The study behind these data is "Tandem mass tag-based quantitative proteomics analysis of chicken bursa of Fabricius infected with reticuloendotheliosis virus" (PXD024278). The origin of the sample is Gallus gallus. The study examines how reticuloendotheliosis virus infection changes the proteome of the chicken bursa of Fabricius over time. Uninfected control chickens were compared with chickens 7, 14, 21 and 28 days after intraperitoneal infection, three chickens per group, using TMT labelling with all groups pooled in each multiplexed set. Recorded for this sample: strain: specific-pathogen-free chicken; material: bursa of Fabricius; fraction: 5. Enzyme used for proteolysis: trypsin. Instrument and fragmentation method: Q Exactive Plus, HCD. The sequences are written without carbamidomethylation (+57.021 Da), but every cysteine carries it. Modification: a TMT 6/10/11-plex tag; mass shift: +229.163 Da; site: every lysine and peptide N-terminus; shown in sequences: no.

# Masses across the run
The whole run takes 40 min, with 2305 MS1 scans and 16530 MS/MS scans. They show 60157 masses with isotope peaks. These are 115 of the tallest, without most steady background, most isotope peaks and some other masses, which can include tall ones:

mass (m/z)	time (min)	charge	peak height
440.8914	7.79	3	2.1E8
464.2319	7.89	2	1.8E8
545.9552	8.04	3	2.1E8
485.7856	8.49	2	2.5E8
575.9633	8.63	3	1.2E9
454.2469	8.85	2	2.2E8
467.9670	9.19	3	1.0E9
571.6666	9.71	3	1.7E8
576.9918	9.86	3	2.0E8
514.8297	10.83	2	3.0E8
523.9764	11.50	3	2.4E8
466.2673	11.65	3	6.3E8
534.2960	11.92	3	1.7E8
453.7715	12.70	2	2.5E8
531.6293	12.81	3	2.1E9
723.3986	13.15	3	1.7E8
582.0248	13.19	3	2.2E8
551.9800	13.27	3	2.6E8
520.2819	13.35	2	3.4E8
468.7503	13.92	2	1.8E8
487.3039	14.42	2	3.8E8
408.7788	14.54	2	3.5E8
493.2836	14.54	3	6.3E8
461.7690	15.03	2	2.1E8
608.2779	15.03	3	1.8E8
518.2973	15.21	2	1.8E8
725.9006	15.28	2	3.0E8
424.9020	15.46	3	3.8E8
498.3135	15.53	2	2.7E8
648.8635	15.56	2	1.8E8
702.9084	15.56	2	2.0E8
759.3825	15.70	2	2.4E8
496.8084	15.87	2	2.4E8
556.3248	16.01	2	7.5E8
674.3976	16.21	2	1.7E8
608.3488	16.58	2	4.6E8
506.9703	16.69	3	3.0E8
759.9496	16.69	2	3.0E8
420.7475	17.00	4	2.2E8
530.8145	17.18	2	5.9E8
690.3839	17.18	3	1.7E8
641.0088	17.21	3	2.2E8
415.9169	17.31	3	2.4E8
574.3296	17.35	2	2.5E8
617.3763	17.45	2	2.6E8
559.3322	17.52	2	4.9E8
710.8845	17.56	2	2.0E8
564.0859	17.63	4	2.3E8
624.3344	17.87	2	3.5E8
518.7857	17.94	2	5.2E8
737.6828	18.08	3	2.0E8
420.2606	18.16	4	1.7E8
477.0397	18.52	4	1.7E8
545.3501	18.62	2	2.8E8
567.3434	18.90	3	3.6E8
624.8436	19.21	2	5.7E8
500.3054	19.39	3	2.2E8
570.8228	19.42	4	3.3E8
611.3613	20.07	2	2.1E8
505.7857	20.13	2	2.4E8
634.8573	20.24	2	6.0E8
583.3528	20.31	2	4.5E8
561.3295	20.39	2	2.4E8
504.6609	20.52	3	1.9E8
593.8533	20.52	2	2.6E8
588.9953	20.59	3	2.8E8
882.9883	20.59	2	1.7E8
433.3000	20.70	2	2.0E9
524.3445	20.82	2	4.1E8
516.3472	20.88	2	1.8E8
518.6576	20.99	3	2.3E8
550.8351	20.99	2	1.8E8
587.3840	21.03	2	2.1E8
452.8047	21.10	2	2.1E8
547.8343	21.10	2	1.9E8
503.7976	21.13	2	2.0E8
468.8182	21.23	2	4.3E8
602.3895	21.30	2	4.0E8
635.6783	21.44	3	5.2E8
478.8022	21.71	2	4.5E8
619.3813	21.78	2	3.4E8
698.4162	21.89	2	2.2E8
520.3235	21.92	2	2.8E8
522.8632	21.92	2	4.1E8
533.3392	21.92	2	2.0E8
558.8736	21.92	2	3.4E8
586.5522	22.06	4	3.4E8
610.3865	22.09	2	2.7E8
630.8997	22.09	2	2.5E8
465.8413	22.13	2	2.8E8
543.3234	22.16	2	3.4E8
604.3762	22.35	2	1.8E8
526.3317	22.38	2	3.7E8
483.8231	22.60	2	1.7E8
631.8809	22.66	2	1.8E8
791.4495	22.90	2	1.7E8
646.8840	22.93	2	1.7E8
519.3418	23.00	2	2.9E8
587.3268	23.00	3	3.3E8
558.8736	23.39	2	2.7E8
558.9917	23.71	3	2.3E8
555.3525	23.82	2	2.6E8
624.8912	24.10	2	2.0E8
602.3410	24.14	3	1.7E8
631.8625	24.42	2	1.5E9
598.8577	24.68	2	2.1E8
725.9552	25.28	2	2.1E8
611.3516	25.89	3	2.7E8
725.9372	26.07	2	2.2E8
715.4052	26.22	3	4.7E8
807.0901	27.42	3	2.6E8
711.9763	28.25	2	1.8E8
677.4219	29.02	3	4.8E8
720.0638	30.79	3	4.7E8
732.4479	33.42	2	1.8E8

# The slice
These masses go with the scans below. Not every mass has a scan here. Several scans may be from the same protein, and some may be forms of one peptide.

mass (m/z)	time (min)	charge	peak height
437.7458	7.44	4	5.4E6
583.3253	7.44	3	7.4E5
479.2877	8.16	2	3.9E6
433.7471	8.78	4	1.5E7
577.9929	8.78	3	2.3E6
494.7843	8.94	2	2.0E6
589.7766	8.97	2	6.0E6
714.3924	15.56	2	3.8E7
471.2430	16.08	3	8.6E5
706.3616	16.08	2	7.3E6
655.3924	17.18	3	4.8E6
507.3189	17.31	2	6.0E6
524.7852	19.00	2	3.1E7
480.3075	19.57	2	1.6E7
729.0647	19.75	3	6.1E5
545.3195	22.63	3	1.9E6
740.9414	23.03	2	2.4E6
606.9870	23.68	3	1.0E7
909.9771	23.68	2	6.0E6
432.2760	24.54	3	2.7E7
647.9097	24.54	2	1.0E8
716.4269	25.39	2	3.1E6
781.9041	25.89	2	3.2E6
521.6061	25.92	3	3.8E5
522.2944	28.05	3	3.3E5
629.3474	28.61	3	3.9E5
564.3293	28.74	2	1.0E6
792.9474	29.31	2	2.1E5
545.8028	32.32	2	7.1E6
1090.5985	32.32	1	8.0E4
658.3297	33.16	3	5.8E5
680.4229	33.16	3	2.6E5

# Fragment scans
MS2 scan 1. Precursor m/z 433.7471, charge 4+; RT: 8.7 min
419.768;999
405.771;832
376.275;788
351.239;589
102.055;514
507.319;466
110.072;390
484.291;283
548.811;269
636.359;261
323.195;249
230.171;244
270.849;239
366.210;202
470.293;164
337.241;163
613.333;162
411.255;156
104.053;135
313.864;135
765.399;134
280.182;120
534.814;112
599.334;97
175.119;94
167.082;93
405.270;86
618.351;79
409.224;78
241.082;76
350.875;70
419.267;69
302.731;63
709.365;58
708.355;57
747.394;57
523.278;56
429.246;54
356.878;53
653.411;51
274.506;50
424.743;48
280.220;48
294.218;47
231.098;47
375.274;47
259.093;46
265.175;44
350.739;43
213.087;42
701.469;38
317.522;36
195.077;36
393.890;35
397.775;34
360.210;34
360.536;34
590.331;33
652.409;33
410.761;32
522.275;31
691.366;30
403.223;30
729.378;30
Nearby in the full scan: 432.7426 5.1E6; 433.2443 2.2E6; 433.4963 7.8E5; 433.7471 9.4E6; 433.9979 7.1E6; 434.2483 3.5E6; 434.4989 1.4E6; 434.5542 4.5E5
Suggested sequence: KNHEEEMK 99%
Source protein: Keratin 13 (KRT13, A0A8V0ZK24) (or a close relative)
Peak annotations:
102.055 → Imm-E
104.053 → Imm-M
110.072 → Imm-H
230.171 → tag ion
231.098 → internal-EE-28
241.082 → internal-EE-18
259.093 → internal-EE
280.182 → b3^3
294.218 → b1^2
323.195 → b4^3
351.239 → b2^2
366.210 → b5^3
376.275 → y1
409.224 → b6^3
410.761 → b3-18^2
411.255 → b3-17^2
419.768 → b3^2
429.246 → prec-18^4
484.291 → b4^2
507.319 → y2
548.811 → b5^2
613.333 → b6^2
618.351 → y3-18
636.359 → y3
701.469 → b2
747.394 → y4-18
765.399 → y4

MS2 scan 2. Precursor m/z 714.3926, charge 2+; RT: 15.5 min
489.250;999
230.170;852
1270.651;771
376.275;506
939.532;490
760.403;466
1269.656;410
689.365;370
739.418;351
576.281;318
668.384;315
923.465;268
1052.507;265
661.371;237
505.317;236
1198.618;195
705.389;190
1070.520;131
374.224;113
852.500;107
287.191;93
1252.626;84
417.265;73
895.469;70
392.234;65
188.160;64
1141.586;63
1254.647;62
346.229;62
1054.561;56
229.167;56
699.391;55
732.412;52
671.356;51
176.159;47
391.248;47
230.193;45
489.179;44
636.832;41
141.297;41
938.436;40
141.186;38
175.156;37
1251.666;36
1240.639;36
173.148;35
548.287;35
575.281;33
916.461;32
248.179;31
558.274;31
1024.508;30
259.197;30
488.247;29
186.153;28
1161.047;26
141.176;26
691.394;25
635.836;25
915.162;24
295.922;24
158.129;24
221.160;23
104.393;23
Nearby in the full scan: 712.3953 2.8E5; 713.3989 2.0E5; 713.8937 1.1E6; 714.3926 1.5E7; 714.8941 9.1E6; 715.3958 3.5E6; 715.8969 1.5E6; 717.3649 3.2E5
Suggested sequence: GSDSIAYEK 99%
Source protein: Alpha-adducin (ADD1, A0A8V0YW97)
Peak annotations:
230.170 → tag ion
259.197 → a1
287.191 → b1
346.229 → a2
374.224 → b2
376.275 → y1
489.250 → b3
505.317 → y2
548.287 → a4
558.274 → b4-18
576.281 → b4
661.371 → a5
668.384 → y3
671.356 → b5-18
689.365 → b5
705.389 → prec-18^2
732.412 → a6
739.418 → y4
760.403 → b6
852.500 → y5
895.469 → a7
923.465 → b7
939.532 → y6
1024.508 → a8
1052.507 → b8
1054.561 → y7
1141.586 → y8

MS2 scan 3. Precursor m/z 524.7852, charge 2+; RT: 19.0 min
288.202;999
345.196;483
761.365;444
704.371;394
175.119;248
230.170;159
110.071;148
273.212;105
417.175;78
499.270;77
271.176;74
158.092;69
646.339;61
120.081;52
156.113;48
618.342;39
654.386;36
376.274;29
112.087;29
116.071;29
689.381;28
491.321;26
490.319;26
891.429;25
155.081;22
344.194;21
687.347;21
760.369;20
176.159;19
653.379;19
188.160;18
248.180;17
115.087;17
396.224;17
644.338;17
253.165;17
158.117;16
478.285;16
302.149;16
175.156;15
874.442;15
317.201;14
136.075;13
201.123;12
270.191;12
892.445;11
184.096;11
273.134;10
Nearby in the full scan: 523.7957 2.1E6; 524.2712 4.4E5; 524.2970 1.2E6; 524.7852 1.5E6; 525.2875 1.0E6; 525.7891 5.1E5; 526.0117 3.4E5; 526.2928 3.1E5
Suggested sequence: DPGFDLR 98%
Source protein: C11orf54 homolog (C11orf54, A0A8V0Y7M7)
Peak annotations:
112.087 → Imm-R-17
120.081 → Imm-F
155.081 → internal-PG
158.092 → y1-17
175.119 → y1
230.170 → tag ion
270.191 → y2-18
271.176 → y2-17
288.202 → y2
302.149 → internal-PGF
317.201 → a1
345.196 → b1
417.175 → internal-PGFD
499.270 → b3
618.342 → a4
646.339 → b4
687.347 → y6-17
704.371 → y6
761.365 → b5
874.442 → b6

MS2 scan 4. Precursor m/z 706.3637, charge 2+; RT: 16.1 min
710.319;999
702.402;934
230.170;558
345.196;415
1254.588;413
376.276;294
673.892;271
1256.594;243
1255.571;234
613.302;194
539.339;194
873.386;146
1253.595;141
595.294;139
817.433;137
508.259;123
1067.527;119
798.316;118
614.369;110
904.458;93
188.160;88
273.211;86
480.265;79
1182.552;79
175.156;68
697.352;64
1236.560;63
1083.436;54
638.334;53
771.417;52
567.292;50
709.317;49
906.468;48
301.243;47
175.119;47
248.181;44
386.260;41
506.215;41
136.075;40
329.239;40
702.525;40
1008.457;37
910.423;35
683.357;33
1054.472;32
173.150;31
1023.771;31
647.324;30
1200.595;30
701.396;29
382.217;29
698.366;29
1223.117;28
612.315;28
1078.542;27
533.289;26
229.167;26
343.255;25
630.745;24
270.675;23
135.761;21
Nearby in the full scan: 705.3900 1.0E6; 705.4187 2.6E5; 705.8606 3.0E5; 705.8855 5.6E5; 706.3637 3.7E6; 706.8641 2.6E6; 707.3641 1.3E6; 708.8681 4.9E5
Suggested sequence: DYSN[Deamidated]YYK 99%
Source protein: Keratin 13 (KRT13, A0A8V0ZK24) (or a close relative)
Peak annotations:
136.075 → Imm-Y
230.170 → tag ion
345.196 → b1
376.276 → y1
480.265 → a2
508.259 → b2
539.339 → y2
567.292 → a3
595.294 → b3
697.352 → prec-18^2
702.402 → y3
710.319 → b4
817.433 → y4
873.386 → b5
904.458 → y5
1067.527 → y6

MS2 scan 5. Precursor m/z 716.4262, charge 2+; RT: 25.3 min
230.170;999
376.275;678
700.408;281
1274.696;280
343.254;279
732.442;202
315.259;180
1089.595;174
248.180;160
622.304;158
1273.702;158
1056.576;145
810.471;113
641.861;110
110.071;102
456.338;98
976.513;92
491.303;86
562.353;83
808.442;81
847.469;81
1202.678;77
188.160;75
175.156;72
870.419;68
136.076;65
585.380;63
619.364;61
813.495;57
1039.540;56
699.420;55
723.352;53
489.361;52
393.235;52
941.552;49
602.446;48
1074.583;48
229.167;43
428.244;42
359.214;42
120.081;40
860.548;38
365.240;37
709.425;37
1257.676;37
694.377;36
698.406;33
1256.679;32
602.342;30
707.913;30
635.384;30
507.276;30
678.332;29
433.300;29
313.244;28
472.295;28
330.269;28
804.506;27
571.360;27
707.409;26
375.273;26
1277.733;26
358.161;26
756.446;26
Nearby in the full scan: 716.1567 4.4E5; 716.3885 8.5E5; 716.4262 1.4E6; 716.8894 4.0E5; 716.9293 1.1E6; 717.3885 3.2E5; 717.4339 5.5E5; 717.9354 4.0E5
Suggested sequence: IIEDLQDK 99%
Source protein: Keratin 13 (KRT13, A0A8V0ZK24) (or a close relative)
Peak annotations:
230.170 → tag ion
315.259 → a1
343.254 → b1
358.161 → internal-IED
376.275 → y1
456.338 → b2
491.303 → y2
585.380 → b3
619.364 → y3
700.408 → b4
707.913 → prec-17^2
732.442 → y4
813.495 → b5
847.469 → y5
941.552 → b6
976.513 → y6
1039.540 → b7-17
1056.576 → b7
1089.595 → y7

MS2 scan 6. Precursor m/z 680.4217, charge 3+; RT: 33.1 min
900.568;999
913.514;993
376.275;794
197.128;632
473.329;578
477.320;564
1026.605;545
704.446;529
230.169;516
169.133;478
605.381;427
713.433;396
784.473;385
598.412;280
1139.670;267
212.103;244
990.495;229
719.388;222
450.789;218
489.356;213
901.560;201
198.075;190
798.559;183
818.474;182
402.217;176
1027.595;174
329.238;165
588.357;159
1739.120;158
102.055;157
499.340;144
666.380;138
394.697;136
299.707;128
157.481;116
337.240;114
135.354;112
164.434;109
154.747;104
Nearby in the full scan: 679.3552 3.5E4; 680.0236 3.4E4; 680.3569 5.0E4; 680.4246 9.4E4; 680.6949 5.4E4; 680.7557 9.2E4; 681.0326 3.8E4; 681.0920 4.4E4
Suggested sequence: VLGVN[Deamidated]AELIPVVQTK 99%
Source protein: C11orf54 homolog (C11orf54, A0A8V0Y7M7)
Peak annotations:
102.055 → Imm-E
169.133 → internal-PV-28
197.128 → internal-PV
230.169 → tag ion
329.238 → b1
376.275 → y1
450.789 → y6^2
477.320 → y2
499.340 → b3
588.357 → y3-17
598.412 → b4
605.381 → y3
704.446 → y4
713.433 → b5
784.473 → b6
900.568 → y6
913.514 → b7
1026.605 → b8
1139.670 → b9

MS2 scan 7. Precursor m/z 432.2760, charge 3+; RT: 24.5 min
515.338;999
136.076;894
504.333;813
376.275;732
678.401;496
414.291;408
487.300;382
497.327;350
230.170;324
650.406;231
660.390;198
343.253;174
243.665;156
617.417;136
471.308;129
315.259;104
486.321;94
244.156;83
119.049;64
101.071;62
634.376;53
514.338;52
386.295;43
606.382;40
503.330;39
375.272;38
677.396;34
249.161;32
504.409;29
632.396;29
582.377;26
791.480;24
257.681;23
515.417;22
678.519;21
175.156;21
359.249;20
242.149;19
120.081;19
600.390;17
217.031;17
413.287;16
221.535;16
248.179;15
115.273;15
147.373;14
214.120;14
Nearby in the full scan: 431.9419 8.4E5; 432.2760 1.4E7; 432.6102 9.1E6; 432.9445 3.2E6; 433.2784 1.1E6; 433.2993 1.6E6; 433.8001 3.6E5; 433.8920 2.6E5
Suggested sequence: LATYLQK 99%
Source protein: Keratin 13 (KRT13, A0A8V0ZK24) (or a close relative)
Peak annotations:
101.071 → Imm-Q
136.076 → Imm-Y
230.170 → tag ion
242.149 → internal-LQ
244.156 → y2-17^2
315.259 → a1
343.253 → b1
359.249 → y1-17
376.275 → y1
386.295 → a2
414.291 → b2
486.321 → y2-18
497.327 → b3-18
504.333 → y2
515.338 → b3
600.390 → y3-17
617.417 → y3
650.406 → a4
660.390 → b4-18
678.401 → b4
791.480 → b5

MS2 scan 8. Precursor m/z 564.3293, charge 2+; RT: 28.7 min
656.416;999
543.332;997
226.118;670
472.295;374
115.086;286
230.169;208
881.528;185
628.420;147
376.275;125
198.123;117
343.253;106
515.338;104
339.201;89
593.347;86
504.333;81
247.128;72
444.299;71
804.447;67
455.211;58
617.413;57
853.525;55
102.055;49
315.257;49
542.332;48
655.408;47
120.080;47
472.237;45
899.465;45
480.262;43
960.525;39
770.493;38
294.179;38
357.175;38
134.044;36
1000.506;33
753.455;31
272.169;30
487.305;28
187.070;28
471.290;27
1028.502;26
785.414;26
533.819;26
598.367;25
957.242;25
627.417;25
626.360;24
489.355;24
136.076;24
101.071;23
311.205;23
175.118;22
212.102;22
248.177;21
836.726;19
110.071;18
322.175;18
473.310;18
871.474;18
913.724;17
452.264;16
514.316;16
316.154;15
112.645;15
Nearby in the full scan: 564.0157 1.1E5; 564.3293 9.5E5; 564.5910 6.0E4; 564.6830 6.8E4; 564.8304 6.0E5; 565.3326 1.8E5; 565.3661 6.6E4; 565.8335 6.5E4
Suggested sequence: IEAIPQID 99%
Source protein: Glutathione S-transferase class-mu 26 kDa isozyme (P08515, Schistosoma japonicum)
Peak annotations:
101.071 → Imm-Q
102.055 → Imm-E
134.044 → y1
198.123 → internal-PQ-28
226.118 → internal-PQ
230.169 → tag ion
247.128 → y2
315.257 → a1
339.201 → internal-IPQ
343.253 → b1
357.175 → y3-18
444.299 → a2
455.211 → y4-17
472.237 → y4
472.295 → b2
515.338 → a3
543.332 → b3
628.420 → a4
656.416 → b4
881.528 → b6

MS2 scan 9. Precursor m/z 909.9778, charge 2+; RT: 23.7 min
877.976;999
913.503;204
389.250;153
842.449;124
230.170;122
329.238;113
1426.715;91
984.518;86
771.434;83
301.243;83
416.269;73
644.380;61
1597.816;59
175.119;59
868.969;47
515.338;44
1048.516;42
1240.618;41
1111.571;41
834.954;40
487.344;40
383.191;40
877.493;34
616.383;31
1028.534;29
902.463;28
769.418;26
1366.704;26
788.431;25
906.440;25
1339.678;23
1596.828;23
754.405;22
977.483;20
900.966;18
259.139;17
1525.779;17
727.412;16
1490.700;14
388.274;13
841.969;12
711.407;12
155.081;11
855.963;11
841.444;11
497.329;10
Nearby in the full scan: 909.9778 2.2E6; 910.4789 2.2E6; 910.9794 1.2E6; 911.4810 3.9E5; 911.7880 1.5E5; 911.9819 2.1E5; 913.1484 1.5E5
Suggested sequence: VSVEM[Oxidation]DAAPGIDLTR 99%
Source protein: Keratin 13 (KRT13, A0A8V0ZK24) (or a close relative)
Peak annotations:
175.119 → y1
230.170 → tag ion
259.139 → y2-17
301.243 → a1
329.238 → b1
383.191 → internal-PGID
388.274 → a2
389.250 → y3
416.269 → b2
487.344 → a3
497.329 → b3-18
515.338 → b3
616.383 → a4
644.380 → b4
727.412 → b5-64
754.405 → y7-17
771.434 → y7
842.449 → b6-64
877.976 → prec-64^2
900.966 → prec-18^2
906.440 → b6
913.503 → y9
977.483 → b7
984.518 → b8-64
1028.534 → y10
1048.516 → b8
1111.571 → y11-64
1240.618 → y12-64
1339.678 → y13-64
1366.704 → b12-64
1426.715 → y14-64
1490.700 → y14
1525.779 → b13-18

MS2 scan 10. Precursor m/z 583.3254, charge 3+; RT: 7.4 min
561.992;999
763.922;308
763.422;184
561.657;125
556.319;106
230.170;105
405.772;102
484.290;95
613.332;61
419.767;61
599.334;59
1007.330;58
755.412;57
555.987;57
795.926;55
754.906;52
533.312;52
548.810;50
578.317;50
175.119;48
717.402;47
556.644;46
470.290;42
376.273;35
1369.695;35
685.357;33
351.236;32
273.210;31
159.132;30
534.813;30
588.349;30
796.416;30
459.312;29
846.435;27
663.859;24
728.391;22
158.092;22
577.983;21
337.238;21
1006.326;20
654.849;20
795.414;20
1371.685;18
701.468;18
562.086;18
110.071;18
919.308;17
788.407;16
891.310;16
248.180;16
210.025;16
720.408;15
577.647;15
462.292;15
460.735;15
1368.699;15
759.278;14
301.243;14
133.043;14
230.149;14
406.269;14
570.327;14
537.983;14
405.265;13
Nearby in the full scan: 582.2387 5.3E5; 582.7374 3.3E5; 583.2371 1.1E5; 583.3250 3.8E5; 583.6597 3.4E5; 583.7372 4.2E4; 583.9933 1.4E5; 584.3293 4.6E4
Relative to scan 1, the neutral mass is about 16.00 Da heavier. Recurring here: scan 1's b2, b2^2, b3^2, b4^2, b5^2, b6^2 and y1.
Suggested sequence: KNHEEEM[Oxidation]K 90%
Source protein: Keratin 13 (KRT13, A0A8V0ZK24) (or a close relative)
Peak annotations:
110.071 → Imm-H
230.170 → tag ion
351.236 → b2^2
376.273 → y1
419.767 → b3^2
459.312 → y2-64
484.290 → b4^2
548.810 → b5^2
561.992 → prec-64^3
577.647 → prec-17^3
577.983 → prec-17^3 iso1
588.349 → y3-64
613.332 → b6^2
701.468 → b2
846.435 → y5-64

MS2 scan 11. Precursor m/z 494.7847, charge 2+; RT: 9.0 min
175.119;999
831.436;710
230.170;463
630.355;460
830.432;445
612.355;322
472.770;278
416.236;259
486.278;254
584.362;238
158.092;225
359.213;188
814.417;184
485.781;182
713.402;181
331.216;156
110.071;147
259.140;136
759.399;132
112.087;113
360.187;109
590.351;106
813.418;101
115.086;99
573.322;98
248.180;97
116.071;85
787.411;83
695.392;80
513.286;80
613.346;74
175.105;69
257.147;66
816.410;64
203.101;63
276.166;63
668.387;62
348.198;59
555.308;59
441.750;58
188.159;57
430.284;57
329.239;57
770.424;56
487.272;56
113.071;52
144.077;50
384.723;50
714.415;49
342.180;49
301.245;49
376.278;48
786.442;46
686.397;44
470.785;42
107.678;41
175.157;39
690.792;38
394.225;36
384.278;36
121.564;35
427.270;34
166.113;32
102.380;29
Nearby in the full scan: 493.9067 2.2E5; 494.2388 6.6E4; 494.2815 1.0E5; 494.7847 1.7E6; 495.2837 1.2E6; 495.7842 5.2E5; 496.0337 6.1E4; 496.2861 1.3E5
Suggested sequence: EGPVTTR 85%; alternatively another sequence or form 15%
Source protein: Keratin, type I cytoskeletal 14 (KRT17, A0A8V0ZTH6) (or a close relative)
Peak annotations:
112.087 → Imm-R-17
158.092 → y1-17
175.119 → y1
203.101 → internal-TT
230.170 → tag ion
259.140 → y2-17
276.166 → y2
331.216 → a1
359.213 → b1
360.187 → y3-17
416.236 → b2
485.781 → prec-18^2
513.286 → b3
584.362 → a4
612.355 → b4
630.355 → y6
695.392 → b5-18
713.402 → b5

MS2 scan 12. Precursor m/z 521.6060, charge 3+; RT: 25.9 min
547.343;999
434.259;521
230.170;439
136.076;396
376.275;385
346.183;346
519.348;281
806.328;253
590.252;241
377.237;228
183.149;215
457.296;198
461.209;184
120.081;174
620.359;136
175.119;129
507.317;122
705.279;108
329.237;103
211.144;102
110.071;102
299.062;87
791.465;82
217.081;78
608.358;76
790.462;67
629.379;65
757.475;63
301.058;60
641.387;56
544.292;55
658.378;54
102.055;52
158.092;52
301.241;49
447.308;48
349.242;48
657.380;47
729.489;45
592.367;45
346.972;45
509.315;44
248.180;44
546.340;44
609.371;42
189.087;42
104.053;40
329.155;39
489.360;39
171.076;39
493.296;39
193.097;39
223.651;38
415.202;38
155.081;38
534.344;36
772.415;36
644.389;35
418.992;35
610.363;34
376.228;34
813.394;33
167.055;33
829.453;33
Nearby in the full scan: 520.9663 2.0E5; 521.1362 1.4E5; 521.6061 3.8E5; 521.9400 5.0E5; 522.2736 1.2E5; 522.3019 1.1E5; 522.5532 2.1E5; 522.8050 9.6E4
Suggested sequence: FGIPITDEN[Deamidated]GNR 99%
Source protein: Sidoreflexin (SFXN1, A0A8V0YEH8)
Peak annotations:
102.055 → Imm-E
120.081 → Imm-F
158.092 → y1-17
175.119 → y1
183.149 → internal-IP-28
189.087 → internal-TD-28
211.144 → internal-IP
217.081 → internal-TD
230.170 → tag ion
329.155 → y3-17
346.183 → y3
349.242 → a1
377.237 → b1
434.259 → b2
461.209 → y4
519.348 → a3
547.343 → b3
590.252 → y5
705.279 → y6
729.489 → a5
757.475 → b5
806.328 → y7

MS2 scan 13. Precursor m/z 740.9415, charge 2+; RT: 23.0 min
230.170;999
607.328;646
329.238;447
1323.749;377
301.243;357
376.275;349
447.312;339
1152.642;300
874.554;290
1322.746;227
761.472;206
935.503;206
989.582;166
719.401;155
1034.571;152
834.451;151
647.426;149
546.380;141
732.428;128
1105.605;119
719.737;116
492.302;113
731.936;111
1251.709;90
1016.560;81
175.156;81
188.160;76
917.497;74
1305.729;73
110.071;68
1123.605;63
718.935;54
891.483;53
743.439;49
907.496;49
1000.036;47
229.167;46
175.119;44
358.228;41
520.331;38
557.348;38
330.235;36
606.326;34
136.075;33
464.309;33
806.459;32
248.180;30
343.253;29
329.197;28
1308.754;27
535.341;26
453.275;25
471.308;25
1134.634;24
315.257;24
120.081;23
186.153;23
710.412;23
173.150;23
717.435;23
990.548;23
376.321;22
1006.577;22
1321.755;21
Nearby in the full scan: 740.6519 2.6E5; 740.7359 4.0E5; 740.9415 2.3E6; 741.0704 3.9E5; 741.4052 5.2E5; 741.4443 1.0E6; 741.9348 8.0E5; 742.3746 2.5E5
Suggested sequence: VYDLNTVAK 99%
Source protein: C11orf54 homolog (C11orf54, A0A8V0Y7M7)
Peak annotations:
136.075 → Imm-Y
230.170 → tag ion
301.243 → a1
329.238 → b1
376.275 → y1
447.312 → y2
464.309 → a2
492.302 → b2
546.380 → y3
607.328 → b3
647.426 → y4
731.936 → prec-18^2
732.428 → prec-17^2
761.472 → y5
806.459 → a5
834.451 → b5
874.554 → y6
917.497 → b6-18
935.503 → b6
989.582 → y7
1006.577 → a7
1016.560 → b7-18
1034.571 → b7
1105.605 → b8
1134.634 → y8-18
1152.642 → y8

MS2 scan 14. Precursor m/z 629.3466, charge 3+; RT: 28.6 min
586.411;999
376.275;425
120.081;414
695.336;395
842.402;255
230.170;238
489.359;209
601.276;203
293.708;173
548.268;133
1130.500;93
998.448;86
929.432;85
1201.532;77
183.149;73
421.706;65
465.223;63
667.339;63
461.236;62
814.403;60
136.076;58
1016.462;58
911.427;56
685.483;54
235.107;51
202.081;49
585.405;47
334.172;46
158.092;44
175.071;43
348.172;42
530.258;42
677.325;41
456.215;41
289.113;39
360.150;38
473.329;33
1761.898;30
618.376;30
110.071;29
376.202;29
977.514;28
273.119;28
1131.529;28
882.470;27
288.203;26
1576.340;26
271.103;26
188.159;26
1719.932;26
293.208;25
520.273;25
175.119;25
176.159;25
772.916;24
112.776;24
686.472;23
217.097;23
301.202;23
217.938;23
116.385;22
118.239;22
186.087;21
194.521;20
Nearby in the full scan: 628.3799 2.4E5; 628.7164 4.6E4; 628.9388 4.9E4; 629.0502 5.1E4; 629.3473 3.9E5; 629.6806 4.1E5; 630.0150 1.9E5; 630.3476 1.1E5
Suggested sequence: ACSFFSSNAVPLK 99%
Source protein: Phosphatidylinositol 4-phosphate 3-kinase C2 domain-containing subunit alpha (PIK3C2A, A0A8V0ZLS9)
Peak annotations:
120.081 → Imm-F
158.092 → internal-NA-28
175.071 → internal-SS
186.087 → internal-NA
202.081 → internal-SN
217.097 → internal-SF-18
230.170 → tag ion
235.107 → internal-SF
271.103 → internal-SSN-18
273.119 → internal-SNA
289.113 → internal-SSN
293.708 → y3^2
301.202 → b1
360.150 → internal-SSNA
376.275 → y1
461.236 → b2
489.359 → y2
520.273 → a3
530.258 → b3-18
548.268 → b3
586.411 → y3
667.339 → a4
677.325 → b4-18
685.483 → y4
695.336 → b4
814.403 → a5
842.402 → b5
911.427 → b6-18
929.432 → b6
998.448 → b7-18
1016.462 → b7
1130.500 → b8
1201.532 → b9

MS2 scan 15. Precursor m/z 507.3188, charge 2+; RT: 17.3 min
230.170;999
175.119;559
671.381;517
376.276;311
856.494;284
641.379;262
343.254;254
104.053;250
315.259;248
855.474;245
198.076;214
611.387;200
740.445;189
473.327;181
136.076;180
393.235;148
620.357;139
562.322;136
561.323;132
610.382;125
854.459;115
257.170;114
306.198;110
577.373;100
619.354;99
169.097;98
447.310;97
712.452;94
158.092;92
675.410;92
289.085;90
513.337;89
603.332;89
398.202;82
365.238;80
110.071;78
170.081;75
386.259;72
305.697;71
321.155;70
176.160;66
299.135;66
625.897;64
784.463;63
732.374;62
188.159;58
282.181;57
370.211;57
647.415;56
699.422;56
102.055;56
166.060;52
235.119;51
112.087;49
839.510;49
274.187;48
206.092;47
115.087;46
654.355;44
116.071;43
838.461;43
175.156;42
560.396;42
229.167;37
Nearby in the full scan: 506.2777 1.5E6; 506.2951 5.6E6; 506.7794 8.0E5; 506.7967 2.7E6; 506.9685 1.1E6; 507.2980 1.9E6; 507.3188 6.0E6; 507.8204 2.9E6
Suggested sequence: LPSNVVR 75%; alternatively another sequence or form 25%
Source protein: Inverted formin 2 (INF2, A0A8V0Z7F3), if the peptide is right
Peak annotations:
112.087 → Imm-R-17
158.092 → y1-17
175.119 → y1
230.170 → tag ion
274.187 → y2
299.135 → internal-PSN
315.259 → a1
343.254 → b1
398.202 → internal-PSNV
641.379 → b4
654.355 → y6-17
671.381 → y6
712.452 → a5
740.445 → b5
839.510 → b6

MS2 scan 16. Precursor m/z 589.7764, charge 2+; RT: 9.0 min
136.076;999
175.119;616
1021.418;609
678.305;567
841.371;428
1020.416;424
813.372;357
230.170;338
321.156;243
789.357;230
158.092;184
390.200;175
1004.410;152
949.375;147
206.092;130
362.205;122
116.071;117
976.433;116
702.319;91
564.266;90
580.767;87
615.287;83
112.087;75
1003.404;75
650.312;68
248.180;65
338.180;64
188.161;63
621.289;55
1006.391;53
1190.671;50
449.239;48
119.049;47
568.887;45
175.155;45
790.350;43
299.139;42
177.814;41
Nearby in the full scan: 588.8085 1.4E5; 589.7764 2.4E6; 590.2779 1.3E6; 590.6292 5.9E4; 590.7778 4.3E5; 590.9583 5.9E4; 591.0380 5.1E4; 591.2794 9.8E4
Suggested sequence: CSSGGYYR 99%
Source protein: Methylthioribulose-1-phosphate dehydratase (APIP, Q5ZLP2)
Peak annotations:
112.087 → Imm-R-17
136.076 → Imm-Y
158.092 → y1-17
175.119 → y1
230.170 → tag ion
321.156 → y2-17
338.180 → y2
362.205 → a1
390.200 → b1
449.239 → a2
564.266 → b3
580.767 → prec-18^2
615.287 → y5
621.289 → b4
650.312 → a5
678.305 → b5
702.319 → y6
789.357 → y7
813.372 → a6
841.371 → b6

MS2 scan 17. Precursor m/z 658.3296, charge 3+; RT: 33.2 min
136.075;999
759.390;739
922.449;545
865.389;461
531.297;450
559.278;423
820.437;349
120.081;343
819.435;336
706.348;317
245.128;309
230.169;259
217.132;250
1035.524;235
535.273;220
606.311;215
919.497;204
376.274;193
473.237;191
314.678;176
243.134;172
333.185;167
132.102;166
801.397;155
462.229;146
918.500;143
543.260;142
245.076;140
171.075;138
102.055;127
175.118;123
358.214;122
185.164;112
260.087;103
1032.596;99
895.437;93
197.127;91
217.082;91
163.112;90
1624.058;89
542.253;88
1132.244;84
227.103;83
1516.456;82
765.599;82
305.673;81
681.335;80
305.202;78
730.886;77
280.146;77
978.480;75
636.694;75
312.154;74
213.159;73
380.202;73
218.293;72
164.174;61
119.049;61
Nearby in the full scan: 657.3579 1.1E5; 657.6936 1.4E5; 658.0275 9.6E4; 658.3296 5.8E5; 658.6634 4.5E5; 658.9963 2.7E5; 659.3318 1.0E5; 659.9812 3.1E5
Suggested sequence: unidentified

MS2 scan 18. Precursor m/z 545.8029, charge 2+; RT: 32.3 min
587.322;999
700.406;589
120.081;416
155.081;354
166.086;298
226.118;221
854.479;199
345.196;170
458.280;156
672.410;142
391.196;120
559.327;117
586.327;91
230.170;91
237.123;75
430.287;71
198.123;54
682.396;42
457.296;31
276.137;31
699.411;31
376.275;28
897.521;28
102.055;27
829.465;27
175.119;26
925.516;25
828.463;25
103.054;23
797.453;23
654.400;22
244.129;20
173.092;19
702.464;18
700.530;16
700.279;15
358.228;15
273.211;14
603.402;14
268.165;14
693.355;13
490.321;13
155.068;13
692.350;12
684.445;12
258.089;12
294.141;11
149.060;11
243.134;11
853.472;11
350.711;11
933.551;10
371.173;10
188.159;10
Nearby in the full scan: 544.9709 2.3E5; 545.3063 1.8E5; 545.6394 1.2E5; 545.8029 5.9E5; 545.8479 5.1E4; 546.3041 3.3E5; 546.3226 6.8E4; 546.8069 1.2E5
Suggested sequence: DIELPGAF 99%
Source protein: C11orf54 homolog (C11orf54, A0A8V0Y7M7)
Peak annotations:
102.055 → Imm-E
120.081 → Imm-F
155.081 → internal-PG
166.086 → y1
226.118 → internal-PGA
230.170 → tag ion
237.123 → y2
243.134 → internal-IE
268.165 → internal-LPG
294.141 → y3
345.196 → b1
391.196 → y4
430.287 → a2
458.280 → b2
559.327 → a3
587.322 → b3
672.410 → a4
682.396 → b4-18
700.406 → b4
797.453 → b5
854.479 → b6
897.521 → a7
925.516 → b7

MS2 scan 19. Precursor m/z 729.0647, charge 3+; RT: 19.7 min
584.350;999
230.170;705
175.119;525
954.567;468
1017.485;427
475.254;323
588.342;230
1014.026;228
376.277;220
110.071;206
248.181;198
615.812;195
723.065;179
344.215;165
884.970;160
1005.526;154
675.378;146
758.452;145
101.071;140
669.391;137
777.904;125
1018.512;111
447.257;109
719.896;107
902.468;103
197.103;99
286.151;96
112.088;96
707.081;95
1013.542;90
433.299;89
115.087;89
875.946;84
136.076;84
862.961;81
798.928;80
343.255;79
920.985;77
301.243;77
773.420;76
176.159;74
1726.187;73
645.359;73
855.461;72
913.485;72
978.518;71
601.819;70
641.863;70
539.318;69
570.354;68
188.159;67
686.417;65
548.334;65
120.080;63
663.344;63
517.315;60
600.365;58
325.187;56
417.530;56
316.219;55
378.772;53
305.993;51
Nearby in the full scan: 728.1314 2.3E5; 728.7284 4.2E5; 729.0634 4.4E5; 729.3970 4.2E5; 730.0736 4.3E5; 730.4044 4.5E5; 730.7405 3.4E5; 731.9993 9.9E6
Suggested sequence: NMIGQEDGRPVQITIQR isolated at M+1 99%
Source protein: von Willebrand factor A domain-containing protein 8 (VWA8, A0A8V0XCZ9)
Peak annotations:
101.071 → Imm-Q
112.088 → Imm-R-17
175.119 → y1
230.170 → tag ion
286.151 → y2-17
316.219 → a1
325.187 → internal-PVQ
344.215 → b1
447.257 → a2
475.254 → b2
517.315 → y4
539.318 → internal-PVQIT
584.350 → y10^2
588.342 → b3
615.812 → b9^2
641.863 → y11^2
645.359 → b4
723.065 → prec-17^3
758.452 → y6
773.420 → b5
777.904 → b12^2
798.928 → y14^2
855.461 → y15^2
875.946 → b14-18^2
884.970 → b14^2
902.468 → b6
920.985 → y16^2
954.567 → y8
1005.526 → b16^2
1017.485 → b7

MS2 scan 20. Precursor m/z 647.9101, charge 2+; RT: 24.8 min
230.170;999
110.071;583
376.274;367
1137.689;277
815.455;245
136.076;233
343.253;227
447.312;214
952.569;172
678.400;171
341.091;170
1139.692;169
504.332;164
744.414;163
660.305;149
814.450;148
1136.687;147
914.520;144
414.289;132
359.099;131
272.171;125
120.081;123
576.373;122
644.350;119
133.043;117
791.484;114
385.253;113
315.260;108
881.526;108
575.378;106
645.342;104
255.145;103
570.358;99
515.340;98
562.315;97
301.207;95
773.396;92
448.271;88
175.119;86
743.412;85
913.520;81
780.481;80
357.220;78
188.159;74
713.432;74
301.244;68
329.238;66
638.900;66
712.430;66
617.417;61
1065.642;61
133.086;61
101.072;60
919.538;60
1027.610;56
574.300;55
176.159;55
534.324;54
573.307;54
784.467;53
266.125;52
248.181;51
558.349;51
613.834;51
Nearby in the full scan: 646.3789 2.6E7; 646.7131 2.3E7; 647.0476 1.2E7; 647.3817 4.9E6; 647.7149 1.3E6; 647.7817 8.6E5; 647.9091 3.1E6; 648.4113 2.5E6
Same neutral mass as scan 7, in a different charge state and at about the same time. Recurring here: that scan's b1, b2, b3, b4, b5, y1, y2 and y3.
Suggested sequence: LATYLQK 99%
Source protein: Keratin 13 (KRT13, A0A8V0ZK24) (or a close relative)
Peak annotations:
101.072 → Imm-Q
136.076 → Imm-Y
230.170 → tag ion
315.260 → a1
343.253 → b1
376.274 → y1
414.289 → b2
504.332 → y2
515.340 → b3
617.417 → y3
638.900 → prec-18^2
678.400 → b4
780.481 → y4
791.484 → b5
881.526 → y5
919.538 → b6
952.569 → y6
Likely co-fragmented peptide: VDEAVAVLQAHQAK, charge 3, m/z 646.38; its peaks: y2 447.312, b3 573.307, y4 712.430, b5 743.412, b6 814.450, b7 913.520

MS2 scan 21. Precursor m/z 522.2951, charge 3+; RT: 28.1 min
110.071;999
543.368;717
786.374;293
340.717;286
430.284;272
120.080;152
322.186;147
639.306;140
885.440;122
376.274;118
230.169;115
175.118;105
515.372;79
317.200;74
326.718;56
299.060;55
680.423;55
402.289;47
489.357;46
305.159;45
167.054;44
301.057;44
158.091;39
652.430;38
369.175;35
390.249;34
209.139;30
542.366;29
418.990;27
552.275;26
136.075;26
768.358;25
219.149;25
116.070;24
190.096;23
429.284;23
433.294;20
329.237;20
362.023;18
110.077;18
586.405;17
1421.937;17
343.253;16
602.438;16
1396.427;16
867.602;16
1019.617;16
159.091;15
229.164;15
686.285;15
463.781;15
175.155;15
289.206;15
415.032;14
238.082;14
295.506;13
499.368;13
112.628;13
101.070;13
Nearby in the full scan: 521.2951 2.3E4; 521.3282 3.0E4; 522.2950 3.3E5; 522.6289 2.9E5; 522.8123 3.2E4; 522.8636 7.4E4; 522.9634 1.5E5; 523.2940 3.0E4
Suggested sequence: SLLHVFSTEFR 99%
Source protein: Pseudouridine synthase (RPUSD2, A0A8V0ZYZ4)
Peak annotations:
110.071 → Imm-H
120.080 → Imm-F
158.091 → y1-17
175.118 → y1
230.169 → tag ion
289.206 → a1
305.159 → y2-17
317.200 → b1
322.186 → y2
340.717 → b4^2
390.249 → b5^2
402.289 → a2
430.284 → b2
463.781 → b6^2
515.372 → a3
543.368 → b3
552.275 → y4
639.306 → y5
652.430 → a4
680.423 → b4
768.358 → y6-18
786.374 → y6
885.440 → y7

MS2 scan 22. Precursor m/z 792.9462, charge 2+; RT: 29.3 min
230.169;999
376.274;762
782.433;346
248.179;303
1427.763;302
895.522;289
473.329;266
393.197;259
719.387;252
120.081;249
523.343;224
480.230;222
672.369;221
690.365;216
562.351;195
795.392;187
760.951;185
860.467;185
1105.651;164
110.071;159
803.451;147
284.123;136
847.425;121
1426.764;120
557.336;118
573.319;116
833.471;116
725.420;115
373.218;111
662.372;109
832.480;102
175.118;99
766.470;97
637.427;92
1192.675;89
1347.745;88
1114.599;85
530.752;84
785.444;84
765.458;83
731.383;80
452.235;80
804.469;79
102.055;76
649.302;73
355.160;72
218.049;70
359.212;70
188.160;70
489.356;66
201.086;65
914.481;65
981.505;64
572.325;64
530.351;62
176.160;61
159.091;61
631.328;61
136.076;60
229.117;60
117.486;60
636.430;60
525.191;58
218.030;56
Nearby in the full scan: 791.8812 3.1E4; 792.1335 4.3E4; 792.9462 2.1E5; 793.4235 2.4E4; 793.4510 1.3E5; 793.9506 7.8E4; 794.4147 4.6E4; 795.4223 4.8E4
Suggested sequence: M[Dioxidation]SPILGYWK 90%
Source protein: Glutathione S-transferase class-mu 26 kDa isozyme (P08515, Schistosoma japonicum)
Peak annotations:
136.076 → Imm-Y
159.091 → Imm-W
230.169 → tag ion
376.274 → y1
393.197 → b1
452.235 → a2
480.230 → b2
562.351 → y2
662.372 → a4
690.365 → b4
725.420 → y3
782.433 → y4
785.444 → b5-18
803.451 → b5
832.480 → a6
860.467 → b6
895.522 → y5
1105.651 → y7
1192.675 → y8

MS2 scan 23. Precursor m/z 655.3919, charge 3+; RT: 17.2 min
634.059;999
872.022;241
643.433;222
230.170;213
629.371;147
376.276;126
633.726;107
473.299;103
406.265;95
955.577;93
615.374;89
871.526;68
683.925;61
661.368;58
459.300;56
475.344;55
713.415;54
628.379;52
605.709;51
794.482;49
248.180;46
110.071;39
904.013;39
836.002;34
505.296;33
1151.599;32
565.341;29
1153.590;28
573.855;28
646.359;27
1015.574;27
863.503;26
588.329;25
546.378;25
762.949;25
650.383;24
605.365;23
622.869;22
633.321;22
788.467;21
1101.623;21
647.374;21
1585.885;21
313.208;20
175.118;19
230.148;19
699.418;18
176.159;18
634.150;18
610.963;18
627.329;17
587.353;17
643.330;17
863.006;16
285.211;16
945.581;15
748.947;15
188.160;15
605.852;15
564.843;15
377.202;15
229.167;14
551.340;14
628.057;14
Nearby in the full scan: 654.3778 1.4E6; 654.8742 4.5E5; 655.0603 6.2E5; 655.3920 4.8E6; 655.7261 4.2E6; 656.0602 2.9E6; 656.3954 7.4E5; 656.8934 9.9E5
Suggested sequence: M[Oxidation]FQKPSQPAVK 99%
Source protein: Nucleolar protein interacting with the FHA domain of MKI67 (NIFK, A0A8V0ZLX0)
Peak annotations:
230.170 → tag ion
376.276 → y1
377.202 → b1
475.344 → y2
505.296 → b4^2
546.378 → y3
588.329 → b6-18^2
634.059 → prec-64^3
643.433 → y4
661.368 → b7^2
794.482 → y10^2
955.577 → y7

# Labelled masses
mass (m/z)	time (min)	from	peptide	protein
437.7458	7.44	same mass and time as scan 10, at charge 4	KNHEEEM[Oxidation]K	KRT13 (or a close relative)
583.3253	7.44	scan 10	KNHEEEM[Oxidation]K	KRT13 (or a close relative)
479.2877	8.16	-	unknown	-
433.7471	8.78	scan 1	KNHEEEMK	KRT13 (or a close relative)
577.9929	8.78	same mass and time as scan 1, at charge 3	KNHEEEMK	KRT13 (or a close relative)
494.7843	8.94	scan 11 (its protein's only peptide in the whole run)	EGPVTTR	KRT17 (or a close relative) (rests on one peptide)
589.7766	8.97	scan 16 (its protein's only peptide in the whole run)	CSSGGYYR	APIP (rests on one peptide)
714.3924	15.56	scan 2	GSDSIAYEK	ADD1
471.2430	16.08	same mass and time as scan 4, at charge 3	DYSN[Deamidated]YYK	KRT13 (or a close relative)
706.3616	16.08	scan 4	DYSN[Deamidated]YYK	KRT13 (or a close relative)
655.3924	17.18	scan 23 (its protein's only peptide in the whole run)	M[Oxidation]FQKPSQPAVK	NIFK (rests on one peptide)
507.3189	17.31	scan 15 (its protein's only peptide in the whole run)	LPSNVVR (uncertain)	INF2, if the peptide is right (rests on one peptide)
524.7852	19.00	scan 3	DPGFDLR	C11orf54
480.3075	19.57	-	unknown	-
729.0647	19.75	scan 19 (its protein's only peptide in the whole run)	NMIGQEDGRPVQITIQR isolated at M+1	VWA8 (rests on one peptide)
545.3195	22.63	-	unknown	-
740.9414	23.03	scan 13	VYDLNTVAK	C11orf54
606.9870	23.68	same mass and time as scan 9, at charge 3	VSVEM[Oxidation]DAAPGIDLTR	KRT13 (or a close relative)
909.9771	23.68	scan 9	VSVEM[Oxidation]DAAPGIDLTR	KRT13 (or a close relative)
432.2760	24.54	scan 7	LATYLQK	KRT13 (or a close relative)
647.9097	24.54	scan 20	LATYLQK	KRT13 (or a close relative)
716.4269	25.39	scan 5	IIEDLQDK	KRT13 (or a close relative)
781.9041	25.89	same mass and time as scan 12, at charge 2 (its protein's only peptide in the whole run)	FGIPITDEN[Deamidated]GNR	SFXN1 (rests on one peptide)
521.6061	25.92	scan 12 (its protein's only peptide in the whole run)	FGIPITDEN[Deamidated]GNR	SFXN1 (rests on one peptide)
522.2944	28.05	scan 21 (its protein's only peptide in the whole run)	SLLHVFSTEFR	RPUSD2 (rests on one peptide)
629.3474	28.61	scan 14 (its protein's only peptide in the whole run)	ACSFFSSNAVPLK	PIK3C2A (rests on one peptide)
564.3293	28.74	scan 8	IEAIPQID	Glutathione S-transferase class-mu 26 kDa isozyme (P08515)
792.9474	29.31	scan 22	M[Dioxidation]SPILGYWK	Glutathione S-transferase class-mu 26 kDa isozyme (P08515)
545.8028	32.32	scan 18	DIELPGAF	C11orf54
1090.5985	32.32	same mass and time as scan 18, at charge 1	DIELPGAF	C11orf54
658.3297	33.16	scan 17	unknown	-
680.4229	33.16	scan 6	VLGVN[Deamidated]AELIPVVQTK	C11orf54

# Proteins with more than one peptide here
- Scans 1, 4, 5, 7, 9, 10 and 20: 5 peptides of Keratin 13 (KRT13, A0A8V0ZK24). These scans cover residues 130-136, 166-180, 256-263 and 273-287 of its 465 residues.
- Scans 3, 6, 13 and 18: 4 peptides of C11orf54 homolog (C11orf54, A0A8V0Y7M7). These scans cover residues 78-94, 105-119 and 258-264 of its 333 residues.
- Scans 8 and 22: 2 peptides of Glutathione S-transferase class-mu 26 kDa isozyme (P08515, Schistosoma japonicum). These scans cover residues 1-9 and 183-190 of its 218 residues.